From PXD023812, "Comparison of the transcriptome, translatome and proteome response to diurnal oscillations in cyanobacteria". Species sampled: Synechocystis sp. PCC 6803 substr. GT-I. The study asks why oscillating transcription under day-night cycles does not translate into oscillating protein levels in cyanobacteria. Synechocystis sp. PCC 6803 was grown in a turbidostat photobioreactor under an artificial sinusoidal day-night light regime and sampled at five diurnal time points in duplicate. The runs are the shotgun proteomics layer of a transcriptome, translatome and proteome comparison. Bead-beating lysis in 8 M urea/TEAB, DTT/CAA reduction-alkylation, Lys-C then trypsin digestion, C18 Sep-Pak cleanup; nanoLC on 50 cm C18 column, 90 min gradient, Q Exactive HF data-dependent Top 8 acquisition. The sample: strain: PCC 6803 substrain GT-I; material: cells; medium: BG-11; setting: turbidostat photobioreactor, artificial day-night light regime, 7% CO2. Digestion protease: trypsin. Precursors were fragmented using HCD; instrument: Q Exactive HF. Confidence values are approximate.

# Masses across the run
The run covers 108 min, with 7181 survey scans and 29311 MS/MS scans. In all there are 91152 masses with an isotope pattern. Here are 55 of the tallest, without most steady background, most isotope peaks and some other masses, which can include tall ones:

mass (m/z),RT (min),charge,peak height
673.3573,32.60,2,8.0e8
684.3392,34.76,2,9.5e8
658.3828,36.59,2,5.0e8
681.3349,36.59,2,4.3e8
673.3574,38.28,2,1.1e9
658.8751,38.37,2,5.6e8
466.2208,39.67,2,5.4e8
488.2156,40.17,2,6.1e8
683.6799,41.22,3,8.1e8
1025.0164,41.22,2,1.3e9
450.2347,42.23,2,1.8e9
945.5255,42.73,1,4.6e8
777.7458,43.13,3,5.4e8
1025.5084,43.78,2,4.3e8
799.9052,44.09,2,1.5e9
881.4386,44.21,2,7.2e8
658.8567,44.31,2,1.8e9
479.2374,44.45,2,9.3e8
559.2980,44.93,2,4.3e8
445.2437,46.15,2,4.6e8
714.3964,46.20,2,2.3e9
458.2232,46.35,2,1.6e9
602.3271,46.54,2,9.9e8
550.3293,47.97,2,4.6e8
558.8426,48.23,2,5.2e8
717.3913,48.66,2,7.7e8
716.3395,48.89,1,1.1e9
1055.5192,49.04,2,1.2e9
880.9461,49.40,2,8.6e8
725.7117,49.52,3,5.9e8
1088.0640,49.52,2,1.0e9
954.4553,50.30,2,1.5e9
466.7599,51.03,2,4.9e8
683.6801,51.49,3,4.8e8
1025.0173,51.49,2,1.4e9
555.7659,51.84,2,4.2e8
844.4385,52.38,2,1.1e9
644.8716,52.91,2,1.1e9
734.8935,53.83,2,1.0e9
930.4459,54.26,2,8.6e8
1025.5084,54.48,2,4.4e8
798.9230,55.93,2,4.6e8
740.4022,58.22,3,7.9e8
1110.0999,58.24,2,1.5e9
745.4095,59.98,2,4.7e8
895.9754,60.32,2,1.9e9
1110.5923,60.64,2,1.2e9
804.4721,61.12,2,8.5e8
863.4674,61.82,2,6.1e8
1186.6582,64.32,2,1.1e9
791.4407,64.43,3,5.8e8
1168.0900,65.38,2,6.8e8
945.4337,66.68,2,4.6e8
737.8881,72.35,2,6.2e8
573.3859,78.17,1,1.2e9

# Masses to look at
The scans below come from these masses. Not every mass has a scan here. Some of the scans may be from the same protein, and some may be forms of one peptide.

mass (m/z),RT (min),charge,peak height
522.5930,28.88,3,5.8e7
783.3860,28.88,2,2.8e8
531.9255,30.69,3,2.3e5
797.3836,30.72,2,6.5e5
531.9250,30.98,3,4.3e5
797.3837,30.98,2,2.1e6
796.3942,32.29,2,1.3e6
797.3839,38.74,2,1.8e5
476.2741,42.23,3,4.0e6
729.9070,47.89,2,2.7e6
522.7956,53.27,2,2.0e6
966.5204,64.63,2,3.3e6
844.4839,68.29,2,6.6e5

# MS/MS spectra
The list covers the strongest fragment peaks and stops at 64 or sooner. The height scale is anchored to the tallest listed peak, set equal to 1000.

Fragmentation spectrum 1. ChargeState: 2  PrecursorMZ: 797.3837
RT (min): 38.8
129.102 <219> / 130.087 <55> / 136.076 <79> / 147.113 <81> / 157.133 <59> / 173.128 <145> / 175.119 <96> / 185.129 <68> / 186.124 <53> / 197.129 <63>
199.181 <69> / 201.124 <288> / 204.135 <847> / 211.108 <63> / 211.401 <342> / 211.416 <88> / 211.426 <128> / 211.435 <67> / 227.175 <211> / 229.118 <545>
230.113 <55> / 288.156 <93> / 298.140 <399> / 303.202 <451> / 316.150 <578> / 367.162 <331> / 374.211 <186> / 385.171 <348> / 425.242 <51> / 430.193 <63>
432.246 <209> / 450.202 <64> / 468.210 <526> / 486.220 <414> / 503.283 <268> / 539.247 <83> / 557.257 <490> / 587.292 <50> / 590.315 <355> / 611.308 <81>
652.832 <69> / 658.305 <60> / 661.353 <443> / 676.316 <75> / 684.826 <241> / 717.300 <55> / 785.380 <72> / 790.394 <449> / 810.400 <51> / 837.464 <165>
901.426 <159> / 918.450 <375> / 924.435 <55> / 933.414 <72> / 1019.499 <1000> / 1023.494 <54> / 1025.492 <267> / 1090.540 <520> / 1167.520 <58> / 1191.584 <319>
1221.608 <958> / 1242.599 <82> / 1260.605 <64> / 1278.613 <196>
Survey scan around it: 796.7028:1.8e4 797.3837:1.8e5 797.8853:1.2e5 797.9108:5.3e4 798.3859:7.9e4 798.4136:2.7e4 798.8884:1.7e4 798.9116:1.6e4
Assigned peaks: 147.11 [y1 +K], 204.14 [y2 +G], 303.20 [y3 +V], 432.25 [y4 +E], 503.28 [y5 +A], 590.32 [y6 +S], 661.35 [y7 +A], 790.39 [y8 +E], 918.45 [y9 +Q], 1019.50 [y10 +T], 1090.54 [y11 +A], 1191.58 [y12 +T], 1278.61 [y13 +S], 229.12 [b2 +S(fo)L], 316.15 [b3 +S], 676.32 [b7], 933.41 [b9 +QE], 129.10 [y1-H2O], 130.09 [y1-NH3], 186.12 [y2-H2O], 901.43 [y9-NH3], 587.29 [y12-H2O++], 1260.61 [y13-H2O], 211.11 [b2-H2O], 298.14 [b3-H2O], 385.17 [b4-H2O], 486.22 [b5-H2O], 557.26 [b6-H2O], 658.31 [b7-H2O], 201.12 [a2], 288.16 [a3], 230.11 [int. TQ], 430.19 [int. ATQE]
Proposed sequence: S(fo)LSSTATQEASAEVGK - uncertain; alternatively (fo)-SLSSTATQEASAEVGK - outside chance; alternatively SLS(fo)STATQEASAEVGK - outside chance
The site of the modification is ambiguous.
From: Large ribosomal subunit protein uL18 (rplR, P73305)

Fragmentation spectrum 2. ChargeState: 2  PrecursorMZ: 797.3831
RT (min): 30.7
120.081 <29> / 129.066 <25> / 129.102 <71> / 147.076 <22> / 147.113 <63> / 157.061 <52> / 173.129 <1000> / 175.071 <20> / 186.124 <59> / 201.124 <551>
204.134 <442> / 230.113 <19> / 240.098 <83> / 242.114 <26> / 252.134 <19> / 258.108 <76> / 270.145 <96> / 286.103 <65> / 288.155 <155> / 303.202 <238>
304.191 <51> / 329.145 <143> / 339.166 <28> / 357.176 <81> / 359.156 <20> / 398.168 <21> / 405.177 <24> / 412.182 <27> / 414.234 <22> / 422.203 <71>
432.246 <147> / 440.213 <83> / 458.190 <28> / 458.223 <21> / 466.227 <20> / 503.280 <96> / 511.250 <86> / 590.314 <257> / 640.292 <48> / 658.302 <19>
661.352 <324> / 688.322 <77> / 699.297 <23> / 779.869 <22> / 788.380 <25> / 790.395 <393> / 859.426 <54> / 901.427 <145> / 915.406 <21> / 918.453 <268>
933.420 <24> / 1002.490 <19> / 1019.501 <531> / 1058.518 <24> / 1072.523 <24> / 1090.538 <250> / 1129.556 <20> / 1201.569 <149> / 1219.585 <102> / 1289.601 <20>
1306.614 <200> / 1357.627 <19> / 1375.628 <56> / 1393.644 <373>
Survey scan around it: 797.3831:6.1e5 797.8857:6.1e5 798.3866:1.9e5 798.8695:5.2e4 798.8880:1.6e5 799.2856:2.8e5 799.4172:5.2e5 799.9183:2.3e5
Assigned peaks: 147.11 [y1 +K], 204.13 [y2 +G], 303.20 [y3 +V], 432.25 [y4 +E], 503.28 [y5 +A], 590.31 [y6 +S], 661.35 [y7 +A], 790.40 [y8 +E], 918.45 [y9 +Q], 1019.50 [y10 +T], 1090.54 [y11 +A], 1219.59 [y12 +T(fo)], 1306.61 [y13 +S], 1393.64 [y14 +S], 201.12 [b2 +SL], 288.16 [b3 +S], 933.42 [b9], 129.10 [y1-H2O], 186.12 [y2-H2O], 414.23 [y4-H2O], 901.43 [y9-NH3], 1072.52 [y11-H2O], 1201.57 [y12-H2O], 1375.63 [y14-H2O], 688.32 [y14-H2O++], 270.15 [b3-H2O], 357.18 [b4-H2O], 658.30 [b7-H2O], 915.41 [b9-H2O], 173.13 [a2], 788.38 [precursor-H2O++], 147.08 [int. SS-CO], 157.06 [int. SS-H2O], 175.07 [int. SS], 230.11 [int. TQ], 240.10 [int. QE-H2O], 258.11 [int. QE], 329.15 [int. QEA], 359.16 [int. TQE]
Proposed sequence: SLSST(fo)ATQEASAEVGK - probable
From: Large ribosomal subunit protein uL18 (rplR, P73305)

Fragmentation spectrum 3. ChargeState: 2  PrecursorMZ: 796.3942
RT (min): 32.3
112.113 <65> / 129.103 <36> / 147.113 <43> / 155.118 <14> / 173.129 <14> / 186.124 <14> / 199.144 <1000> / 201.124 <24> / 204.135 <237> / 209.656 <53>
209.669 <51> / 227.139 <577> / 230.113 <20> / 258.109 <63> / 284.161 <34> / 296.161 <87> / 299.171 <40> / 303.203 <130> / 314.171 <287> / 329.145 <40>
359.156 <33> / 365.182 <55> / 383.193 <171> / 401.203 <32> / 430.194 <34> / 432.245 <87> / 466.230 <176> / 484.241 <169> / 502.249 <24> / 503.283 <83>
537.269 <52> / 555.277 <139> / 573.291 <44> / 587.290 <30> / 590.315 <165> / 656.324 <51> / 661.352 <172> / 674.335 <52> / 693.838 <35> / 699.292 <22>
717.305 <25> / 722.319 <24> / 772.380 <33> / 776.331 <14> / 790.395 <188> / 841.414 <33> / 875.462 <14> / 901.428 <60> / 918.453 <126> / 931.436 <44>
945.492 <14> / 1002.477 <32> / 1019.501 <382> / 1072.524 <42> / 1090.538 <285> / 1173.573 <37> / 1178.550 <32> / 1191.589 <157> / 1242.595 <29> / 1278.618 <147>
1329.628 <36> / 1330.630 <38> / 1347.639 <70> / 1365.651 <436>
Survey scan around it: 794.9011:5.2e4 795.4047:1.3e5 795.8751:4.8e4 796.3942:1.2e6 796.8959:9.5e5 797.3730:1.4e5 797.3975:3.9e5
Assigned peaks: 147.11 [y1 +K], 204.14 [y2 +G], 303.20 [y3 +V], 432.25 [y4 +E], 503.28 [y5 +A], 590.32 [y6 +S], 661.35 [y7 +A], 790.40 [y8 +E], 918.45 [y9 +Q], 1019.50 [y10 +T], 1090.54 [y11 +A], 1191.59 [y12 +T], 1278.62 [y13 +S], 1365.65 [y14 +S], 227.14 [b2 +(+26)-SL], 314.17 [b3 +S], 401.20 [b4 +S], 502.25 [b5 +T], 573.29 [b6 +A], 674.34 [b7 +T], 931.44 [b9 +QE], 1002.48 [b10 +A], 129.10 [y1-H2O], 186.12 [y2-H2O], 772.38 [y8-H2O], 901.43 [y9-NH3], 1072.52 [y11-H2O], 1173.57 [y12-H2O], 587.29 [y12-H2O++], 1347.64 [y14-H2O], 296.16 [b3-H2O], 383.19 [b4-H2O], 484.24 [b5-H2O], 555.28 [b6-H2O], 656.32 [b7-H2O], 199.14 [a2], 173.13 [int. LS-CO], 201.12 [int. LS], 230.11 [int. TQ], 258.11 [int. QE], 329.15 [int. QEA], 359.16 [int. TQE], 430.19 [int. ATQE]
Proposed sequence: (+26)-SLSSTATQEASAEVGK - uncertain
From: Large ribosomal subunit protein uL18 (rplR, P73305), if the peptide is right

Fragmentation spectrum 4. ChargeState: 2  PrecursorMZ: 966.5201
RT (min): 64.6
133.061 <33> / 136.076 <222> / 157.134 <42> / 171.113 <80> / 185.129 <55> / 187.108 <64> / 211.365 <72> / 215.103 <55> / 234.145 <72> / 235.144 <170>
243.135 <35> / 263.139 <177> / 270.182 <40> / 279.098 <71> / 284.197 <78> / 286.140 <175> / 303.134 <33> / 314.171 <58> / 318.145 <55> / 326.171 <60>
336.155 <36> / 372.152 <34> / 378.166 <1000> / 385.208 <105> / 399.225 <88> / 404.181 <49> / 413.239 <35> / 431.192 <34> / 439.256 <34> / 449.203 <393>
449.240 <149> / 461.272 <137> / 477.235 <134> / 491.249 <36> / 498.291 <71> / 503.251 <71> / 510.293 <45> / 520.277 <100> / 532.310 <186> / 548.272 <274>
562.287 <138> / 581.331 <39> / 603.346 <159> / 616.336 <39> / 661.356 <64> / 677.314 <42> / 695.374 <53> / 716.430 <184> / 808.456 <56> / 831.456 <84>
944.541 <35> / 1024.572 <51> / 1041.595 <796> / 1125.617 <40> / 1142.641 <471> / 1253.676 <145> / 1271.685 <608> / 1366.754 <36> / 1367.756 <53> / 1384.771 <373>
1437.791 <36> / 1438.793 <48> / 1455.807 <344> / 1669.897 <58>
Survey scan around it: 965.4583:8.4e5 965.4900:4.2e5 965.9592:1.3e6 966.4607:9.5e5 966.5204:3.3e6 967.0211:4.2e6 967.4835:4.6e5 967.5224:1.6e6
Assigned peaks: 234.15 [y2 +SK], 461.27 [y4 +NL], 532.31 [y5 +A], 603.35 [y6 +A], 716.43 [y7 +L], 831.46 [y8 +D], 944.54 [y9 +L], 1041.60 [y10 +P], 1142.64 [y11 +T], 1271.69 [y12 +E], 1384.77 [y13 +I], 1455.81 [y14 +A], 1669.90 [y16 +DV], 263.14 [b2 +VY], 378.17 [b3 +D], 477.24 [b4 +V], 548.27 [b5 +A], 661.36 [b6 +I], 1024.57 [y10-NH3], 1125.62 [y11-NH3], 1253.68 [y12-H2O], 1366.75 [y13-H2O], 1437.79 [y14-H2O], 235.14 [a2], 449.24 [a4], 520.28 [a5], 157.13 [int. AI-CO], 171.11 [int. VA], 185.13 [int. AI], 187.11 [int. DV-CO], 215.10 [int. DV], 243.14 [int. IE], 279.10 [int. YD], 284.20 [int. VAI], 286.14 [int. DVA], 314.17 [int. AIE], 326.17 [int. PLD], 399.23 [int. DVAI], 413.24 [int. VAIE], 439.26 [int. PLDL], 449.20 [int. YDVA], 510.29 [int. PLDLA], 581.33 [int. PLDLAA], 136.08 [imm(Y)], 1367.76 [y13-H2O M+1], 1438.79 [y14-H2O M+1]
Proposed sequence: VYDVAIETPLDLAANLSK - secure
From: L-threonine dehydratase (ilvA, P73375)

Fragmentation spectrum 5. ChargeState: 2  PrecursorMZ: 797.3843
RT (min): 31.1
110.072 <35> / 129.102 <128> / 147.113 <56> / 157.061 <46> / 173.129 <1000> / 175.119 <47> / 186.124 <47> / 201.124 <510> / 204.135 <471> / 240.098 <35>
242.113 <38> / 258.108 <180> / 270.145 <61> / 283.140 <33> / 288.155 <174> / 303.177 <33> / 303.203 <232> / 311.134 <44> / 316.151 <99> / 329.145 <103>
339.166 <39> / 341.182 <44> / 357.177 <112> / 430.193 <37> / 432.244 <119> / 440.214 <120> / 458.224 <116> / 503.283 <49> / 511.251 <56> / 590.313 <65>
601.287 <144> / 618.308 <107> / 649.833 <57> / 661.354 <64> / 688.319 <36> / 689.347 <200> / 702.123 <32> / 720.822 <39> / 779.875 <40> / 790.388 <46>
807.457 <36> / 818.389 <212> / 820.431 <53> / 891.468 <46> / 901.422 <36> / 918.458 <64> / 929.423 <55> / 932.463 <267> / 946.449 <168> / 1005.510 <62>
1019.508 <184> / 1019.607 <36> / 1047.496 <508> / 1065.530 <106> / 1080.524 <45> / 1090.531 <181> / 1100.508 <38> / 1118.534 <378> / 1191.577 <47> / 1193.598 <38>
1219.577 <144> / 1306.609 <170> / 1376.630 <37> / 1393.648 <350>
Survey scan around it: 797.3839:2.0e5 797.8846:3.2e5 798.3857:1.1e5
The same precursor as scan 2 and at about the same time. A modification may sit on another residue here, which would move the fragments between the two sites. Recurring here: scan 2's y1, y2, y3, y4, y5, y12, y13 and y14.
Assigned peaks: 147.11 [y1 +K], 204.14 [y2 +G], 303.20 [y3 +V], 432.24 [y4 +E], 503.28 [y5 +A], 618.31 [y6 +S(fo)], 689.35 [y7 +A], 818.39 [y8 +E], 946.45 [y9 +Q], 1047.50 [y10 +T], 1118.53 [y11 +A], 1219.58 [y12 +T], 1306.61 [y13 +S], 1393.65 [y14 +S], 201.12 [b2 +SL], 288.16 [b3 +S], 129.10 [y1-H2O], 186.12 [y2-H2O], 601.29 [y6-NH3], 929.42 [y9-NH3], 688.32 [y14-H2O++], 270.15 [b3-H2O], 357.18 [b4-H2O], 458.22 [b5-H2O], 173.13 [a2], 240.10 [int. QE-H2O], 258.11 [int. QE], 311.13 [int. QEA-H2O], 329.15 [int. QEA], 430.19 [int. ATQE]
Proposed sequence: SLSSTATQEAS(fo)AEVGK - probable
From: Large ribosomal subunit protein uL18 (rplR, P73305)

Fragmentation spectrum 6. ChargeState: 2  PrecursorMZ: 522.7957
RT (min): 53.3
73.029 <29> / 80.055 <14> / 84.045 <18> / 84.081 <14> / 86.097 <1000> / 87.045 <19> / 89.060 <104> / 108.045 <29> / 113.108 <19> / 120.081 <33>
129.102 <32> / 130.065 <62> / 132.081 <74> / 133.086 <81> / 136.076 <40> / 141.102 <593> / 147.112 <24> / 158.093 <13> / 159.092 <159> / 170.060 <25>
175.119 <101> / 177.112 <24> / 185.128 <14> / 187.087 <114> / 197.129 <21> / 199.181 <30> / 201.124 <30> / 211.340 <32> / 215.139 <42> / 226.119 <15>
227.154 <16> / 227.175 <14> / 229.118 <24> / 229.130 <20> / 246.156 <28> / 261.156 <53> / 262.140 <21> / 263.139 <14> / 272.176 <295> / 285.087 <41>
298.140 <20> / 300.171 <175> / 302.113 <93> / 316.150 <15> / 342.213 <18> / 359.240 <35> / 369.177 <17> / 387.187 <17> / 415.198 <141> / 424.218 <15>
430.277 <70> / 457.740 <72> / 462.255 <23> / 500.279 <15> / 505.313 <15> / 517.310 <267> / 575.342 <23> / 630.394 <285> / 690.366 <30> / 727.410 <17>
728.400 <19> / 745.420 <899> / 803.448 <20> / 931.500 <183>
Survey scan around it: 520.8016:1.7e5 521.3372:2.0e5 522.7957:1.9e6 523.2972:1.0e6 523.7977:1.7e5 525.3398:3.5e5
Assigned peaks: 175.12 [y1 +R], 246.16 [y2 +A], 359.24 [y3 +L], 430.28 [y4 +A], 517.31 [y5 +S], 630.39 [y6 +L], 745.42 [y7 +D], 931.50 [y8 +W], 300.17 [b2 +IW], 415.20 [b3 +D], 158.09 [y1-NH3], 229.13 [y2-NH3], 342.21 [y3-NH3], 500.28 [y5-NH3], 727.41 [y7-H2O], 728.40 [y7-NH3], 457.74 [y8-NH3++], 272.18 [a2], 185.13 [int. AL], 201.12 [int. LS], 229.12 [int. DL], 298.14 [int. DLS-H2O], 302.11 [int. WD], 316.15 [int. DLS], 387.19 [int. DLSA], 86.10 [imm(L/I)], 159.09 [imm(W)]
Proposed sequence: IWDLSALAR - secure
From: Uncharacterized WD repeat-containing protein sll1491 (sll1491, P74598)

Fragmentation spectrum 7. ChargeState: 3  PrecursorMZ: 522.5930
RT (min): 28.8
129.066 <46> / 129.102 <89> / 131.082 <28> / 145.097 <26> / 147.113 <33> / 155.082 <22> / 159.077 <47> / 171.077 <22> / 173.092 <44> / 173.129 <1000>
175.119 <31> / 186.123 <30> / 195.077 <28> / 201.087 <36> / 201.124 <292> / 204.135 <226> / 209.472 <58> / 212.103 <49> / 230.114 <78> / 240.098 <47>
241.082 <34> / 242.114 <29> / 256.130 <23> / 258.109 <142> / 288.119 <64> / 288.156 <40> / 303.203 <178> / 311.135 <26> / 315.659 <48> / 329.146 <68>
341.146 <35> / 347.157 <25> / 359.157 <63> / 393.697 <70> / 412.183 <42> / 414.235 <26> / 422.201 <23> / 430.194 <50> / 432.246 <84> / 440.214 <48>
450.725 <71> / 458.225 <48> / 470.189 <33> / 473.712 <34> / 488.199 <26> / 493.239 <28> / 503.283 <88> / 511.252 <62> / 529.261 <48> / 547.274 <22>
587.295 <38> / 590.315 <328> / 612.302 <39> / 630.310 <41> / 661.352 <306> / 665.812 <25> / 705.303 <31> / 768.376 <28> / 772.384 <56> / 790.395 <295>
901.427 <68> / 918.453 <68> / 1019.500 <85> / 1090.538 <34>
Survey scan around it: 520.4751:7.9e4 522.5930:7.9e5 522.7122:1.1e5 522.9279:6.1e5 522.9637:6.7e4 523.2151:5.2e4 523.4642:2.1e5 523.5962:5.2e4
Against scan 2, the neutral mass is about 27.99 Da lighter. The peaks in common include that scan's y4, y5, y6, y7, y8, y9, y10 and y11.
Assigned peaks: 147.11 [y1 +K], 204.14 [y2 +G], 303.20 [y3 +V], 432.25 [y4 +E], 503.28 [y5 +A], 590.32 [y6 +S], 661.35 [y7 +A], 790.40 [y8 +E], 918.45 [y9 +Q], 1019.50 [y10 +T], 1090.54 [y11 +A], 201.12 [b2 +SL], 288.16 [b3 +S], 547.27 [b6 +STA], 129.10 [y1-H2O], 186.12 [y2-H2O], 414.24 [y4-H2O], 772.38 [y8-H2O], 901.43 [y9-NH3], 450.73 [y9-H2O++], 587.30 [y12-H2O++], 458.23 [b5-H2O], 529.26 [b6-H2O], 630.31 [b7-H2O], 173.13 [a2], 131.08 [int. AS-CO], 145.10 [int. TA-CO], 155.08 [int. TA-H2O], 159.08 [int. AS], 173.09 [int. TA], 201.09 [int. EA], 212.10 [int. TQ-H2O], 230.11 [int. TQ], 240.10 [int. QE-H2O], 258.11 [int. QE], 288.12 [int. EAS], 311.14 [int. QEA-H2O], 329.15 [int. QEA], 341.15 [int. TQE-H2O], 347.16 [int. SSTA], 359.16 [int. TQE], 430.19 [int. ATQE]
Proposed sequence: SLSSTATQEASAEVGK - secure
From: Large ribosomal subunit protein uL18 (rplR, P73305)

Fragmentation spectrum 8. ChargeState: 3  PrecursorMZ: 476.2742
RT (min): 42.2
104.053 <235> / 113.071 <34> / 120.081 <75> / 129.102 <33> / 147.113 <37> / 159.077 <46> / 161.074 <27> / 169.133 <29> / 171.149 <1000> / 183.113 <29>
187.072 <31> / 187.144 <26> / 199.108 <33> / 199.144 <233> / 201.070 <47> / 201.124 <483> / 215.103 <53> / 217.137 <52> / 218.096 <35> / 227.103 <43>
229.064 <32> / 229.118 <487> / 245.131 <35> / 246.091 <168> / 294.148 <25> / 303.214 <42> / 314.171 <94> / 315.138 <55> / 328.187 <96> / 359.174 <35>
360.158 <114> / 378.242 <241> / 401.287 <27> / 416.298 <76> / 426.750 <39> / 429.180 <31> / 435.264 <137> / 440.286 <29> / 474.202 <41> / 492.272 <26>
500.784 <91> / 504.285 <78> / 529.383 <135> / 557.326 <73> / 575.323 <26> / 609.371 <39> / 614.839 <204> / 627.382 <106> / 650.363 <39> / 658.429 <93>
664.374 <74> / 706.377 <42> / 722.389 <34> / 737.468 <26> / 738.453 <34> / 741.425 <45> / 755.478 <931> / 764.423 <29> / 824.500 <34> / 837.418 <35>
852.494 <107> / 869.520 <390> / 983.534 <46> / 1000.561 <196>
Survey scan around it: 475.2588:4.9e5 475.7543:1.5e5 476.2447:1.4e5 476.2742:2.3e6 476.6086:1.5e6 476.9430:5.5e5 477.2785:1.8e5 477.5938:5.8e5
Assigned peaks: 147.11 [y1 +K], 303.21 [y2 +R], 416.30 [y3 +L], 529.38 [y4 +I], 658.43 [y5 +E], 755.48 [y6 +P], 378.24 [y6++], 869.52 [y7 +N], 435.26 [y7++], 1000.56 [y8 +M], 500.78 [y8++], 557.33 [y9++ +L], 614.84 [y10++ +D], 664.37 [y11++ +V], 199.14 [b2 +VV], 314.17 [b3 +D], 129.10 [y1-H2O], 737.47 [y6-H2O], 738.45 [y6-NH3], 852.49 [y7-NH3], 426.75 [y7-NH3++], 983.53 [y8-NH3], 492.27 [y8-NH3++], 171.15 [a2], 199.11 [int. PE-CO], 201.12 [int. DL-CO], 215.10 [int. VD], 217.14 [int. LM-CO], 218.10 [int. MN-CO], 227.10 [int. PE], 229.12 [int. DL], 245.13 [int. LM], 246.09 [int. MN], 328.19 [int. VDL], 359.17 [int. LMN], 360.16 [int. DLM], 474.20 [int. DLMN], 609.37 [int. PEILR], 104.05 [imm(M)]
Proposed sequence: VVDLMNPEILRK - secure
From: Adenylosuccinate synthetase (purA, P73290)

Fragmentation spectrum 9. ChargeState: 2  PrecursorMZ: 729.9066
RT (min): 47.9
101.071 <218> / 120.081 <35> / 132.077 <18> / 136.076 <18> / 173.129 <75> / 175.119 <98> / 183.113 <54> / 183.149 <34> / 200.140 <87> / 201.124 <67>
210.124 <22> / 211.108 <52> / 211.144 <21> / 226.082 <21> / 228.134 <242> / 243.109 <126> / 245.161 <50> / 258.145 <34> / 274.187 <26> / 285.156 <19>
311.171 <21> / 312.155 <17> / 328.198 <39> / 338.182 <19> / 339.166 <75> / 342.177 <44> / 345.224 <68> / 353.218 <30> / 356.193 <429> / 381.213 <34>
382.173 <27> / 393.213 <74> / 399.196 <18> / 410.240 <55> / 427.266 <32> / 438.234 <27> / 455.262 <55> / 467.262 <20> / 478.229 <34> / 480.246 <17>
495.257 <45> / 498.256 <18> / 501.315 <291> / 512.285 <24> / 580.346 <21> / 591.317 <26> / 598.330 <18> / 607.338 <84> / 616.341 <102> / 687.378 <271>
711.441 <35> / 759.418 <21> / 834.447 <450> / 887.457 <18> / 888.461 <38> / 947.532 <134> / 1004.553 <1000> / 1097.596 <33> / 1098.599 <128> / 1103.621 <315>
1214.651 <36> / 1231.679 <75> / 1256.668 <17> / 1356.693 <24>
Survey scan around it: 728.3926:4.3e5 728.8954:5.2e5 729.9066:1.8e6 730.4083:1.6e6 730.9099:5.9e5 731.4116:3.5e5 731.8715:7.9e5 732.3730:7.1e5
Assigned peaks: 175.12 [y1 +R], 274.19 [y2 +V], 345.22 [y3 +A], 501.32 [y5 +GV], 616.34 [y6 +D], 687.38 [y7 +A], 834.45 [y8 +F], 947.53 [y9 +L], 1004.55 [y10 +G], 1103.62 [y11 +V], 1231.68 [y12 +Q], 228.13 [b2 +LN], 356.19 [b3 +Q], 455.26 [b4 +V], 512.29 [b5 +G], 427.27 [y4-NH3], 598.33 [y6-H2O], 1214.65 [y12-NH3], 607.34 [y12-H2O++], 210.12 [b2-H2O], 211.11 [b2-NH3], 338.18 [b3-H2O], 339.17 [b3-NH3], 438.23 [b4-NH3], 495.26 [b5-NH3], 200.14 [a2], 328.20 [a3], 243.11 [int. NQ], 285.16 [int. QVG], 342.18 [int. NQV], 399.20 [int. NQVG], 101.07 [imm(Q)], 120.08 [imm(F)]
Proposed sequence: LNQVGLFADGVAVR - secure
From: L-threonine dehydratase (ilvA, P73375)

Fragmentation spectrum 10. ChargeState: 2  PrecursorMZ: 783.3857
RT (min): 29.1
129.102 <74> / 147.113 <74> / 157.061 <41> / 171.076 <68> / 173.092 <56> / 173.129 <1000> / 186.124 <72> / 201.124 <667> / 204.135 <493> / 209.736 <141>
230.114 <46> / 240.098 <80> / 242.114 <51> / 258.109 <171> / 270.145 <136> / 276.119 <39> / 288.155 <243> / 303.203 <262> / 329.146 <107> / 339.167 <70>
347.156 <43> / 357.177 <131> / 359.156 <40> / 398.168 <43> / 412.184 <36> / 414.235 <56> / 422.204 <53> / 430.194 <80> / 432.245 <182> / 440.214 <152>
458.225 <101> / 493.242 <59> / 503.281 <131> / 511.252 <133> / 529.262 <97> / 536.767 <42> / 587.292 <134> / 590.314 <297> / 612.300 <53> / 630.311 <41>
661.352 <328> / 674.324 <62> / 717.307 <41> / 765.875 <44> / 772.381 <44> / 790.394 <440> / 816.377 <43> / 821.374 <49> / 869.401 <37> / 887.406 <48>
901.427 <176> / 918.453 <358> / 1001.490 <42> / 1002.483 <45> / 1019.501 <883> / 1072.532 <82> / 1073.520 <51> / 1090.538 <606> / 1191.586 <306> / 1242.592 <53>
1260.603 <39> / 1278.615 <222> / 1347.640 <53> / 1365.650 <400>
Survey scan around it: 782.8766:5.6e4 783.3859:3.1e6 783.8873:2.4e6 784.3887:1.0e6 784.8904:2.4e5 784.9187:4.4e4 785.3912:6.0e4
Same neutral mass as scan 7, at another charge and at about the same time. The peaks in common include that scan's y4, y5, y6, y7, y8, y9, y10 and y11.
Assigned peaks: 147.11 [y1 +K], 204.14 [y2 +G], 303.20 [y3 +V], 432.25 [y4 +E], 503.28 [y5 +A], 590.31 [y6 +S], 661.35 [y7 +A], 790.39 [y8 +E], 918.45 [y9 +Q], 1019.50 [y10 +T], 1090.54 [y11 +A], 1191.59 [y12 +T], 1278.62 [y13 +S], 1365.65 [y14 +S], 201.12 [b2 +SL], 288.16 [b3 +S], 129.10 [y1-H2O], 186.12 [y2-H2O], 414.24 [y4-H2O], 772.38 [y8-H2O], 901.43 [y9-NH3], 1001.49 [y10-H2O], 1002.48 [y10-NH3], 1072.53 [y11-H2O], 1073.52 [y11-NH3], 536.77 [y11-H2O++], 587.29 [y12-H2O++], 1260.60 [y13-H2O], 1347.64 [y14-H2O], 674.32 [y14-H2O++], 270.15 [b3-H2O], 357.18 [b4-H2O], 458.23 [b5-H2O], 529.26 [b6-H2O], 630.31 [b7-H2O], 887.41 [b9-H2O], 173.13 [a2], 173.09 [int. TA], 230.11 [int. TQ], 240.10 [int. QE-H2O], 258.11 [int. QE], 276.12 [int. SST], 329.15 [int. QEA], 347.16 [int. SSTA], 359.16 [int. TQE], 430.19 [int. ATQE]
Proposed sequence: SLSSTATQEASAEVGK - secure
From: Large ribosomal subunit protein uL18 (rplR, P73305)

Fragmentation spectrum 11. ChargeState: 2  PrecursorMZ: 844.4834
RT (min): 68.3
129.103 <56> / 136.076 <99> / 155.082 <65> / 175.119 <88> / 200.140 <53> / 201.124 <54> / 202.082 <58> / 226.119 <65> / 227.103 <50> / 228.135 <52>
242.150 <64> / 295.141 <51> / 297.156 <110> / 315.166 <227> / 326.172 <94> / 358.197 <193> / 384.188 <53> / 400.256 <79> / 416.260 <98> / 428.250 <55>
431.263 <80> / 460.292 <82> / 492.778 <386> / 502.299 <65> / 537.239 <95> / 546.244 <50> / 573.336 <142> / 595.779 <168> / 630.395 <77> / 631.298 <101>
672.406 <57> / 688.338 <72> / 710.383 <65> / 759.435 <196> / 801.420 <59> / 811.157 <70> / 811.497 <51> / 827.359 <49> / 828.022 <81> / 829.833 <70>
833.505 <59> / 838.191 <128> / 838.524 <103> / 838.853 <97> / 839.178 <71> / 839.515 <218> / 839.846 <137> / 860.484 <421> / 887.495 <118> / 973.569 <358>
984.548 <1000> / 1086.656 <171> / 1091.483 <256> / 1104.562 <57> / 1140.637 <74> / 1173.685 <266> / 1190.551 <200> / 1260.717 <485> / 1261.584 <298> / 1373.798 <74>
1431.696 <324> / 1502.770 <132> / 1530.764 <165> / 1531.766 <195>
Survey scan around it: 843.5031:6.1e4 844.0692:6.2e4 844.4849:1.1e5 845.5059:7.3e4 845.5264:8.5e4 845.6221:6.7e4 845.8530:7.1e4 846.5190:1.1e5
Assigned peaks: 175.12 [y1 +R], 416.26 [y4 +GAI], 630.40 [y6 +TL], 759.44 [y7 +E], 860.48 [y8 +T], 973.57 [y9 +L], 1086.66 [y10 +L], 1173.69 [y11 +S], 1260.72 [y12 +S], 1373.80 [y13 +L], 201.12 [b2 +IS], 315.17 [b3 +N], 428.25 [b4 +L], 297.16 [b3-H2O], 400.26 [a4], 242.15 [int. LGA]
Proposed sequence: ISNLSSLLTETLGAIR - secure
From: ABC transporter (sll1276, P73533)

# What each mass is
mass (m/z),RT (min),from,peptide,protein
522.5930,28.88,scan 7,SLSSTATQEASAEVGK,rplR
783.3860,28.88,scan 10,SLSSTATQEASAEVGK,rplR
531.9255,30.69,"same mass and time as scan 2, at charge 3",SLSST(fo)ATQEASAEVGK,rplR
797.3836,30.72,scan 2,SLSST(fo)ATQEASAEVGK,rplR
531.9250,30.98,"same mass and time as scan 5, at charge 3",SLSSTATQEAS(fo)AEVGK,rplR
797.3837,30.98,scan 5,SLSSTATQEAS(fo)AEVGK,rplR
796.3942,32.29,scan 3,(+26)-SLSSTATQEASAEVGK (only a guess),"rplR, if the peptide is right"
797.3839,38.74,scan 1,S(fo)LSSTATQEASAEVGK (site uncertain),rplR
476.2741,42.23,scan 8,VVDLMNPEILRK,purA
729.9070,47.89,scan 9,LNQVGLFADGVAVR,ilvA
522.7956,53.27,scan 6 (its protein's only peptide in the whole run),IWDLSALAR,sll1491 (rests on one peptide)
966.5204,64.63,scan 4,VYDVAIETPLDLAANLSK,ilvA
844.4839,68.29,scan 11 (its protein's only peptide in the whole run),ISNLSSLLTETLGAIR,ABC transporter (P73533) (rests on one peptide)

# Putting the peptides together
- Scans 4 and 9: 2 peptides of L-threonine dehydratase (ilvA, P73375). These scans cover residues 14-31 and 222-235 of its 508 residues.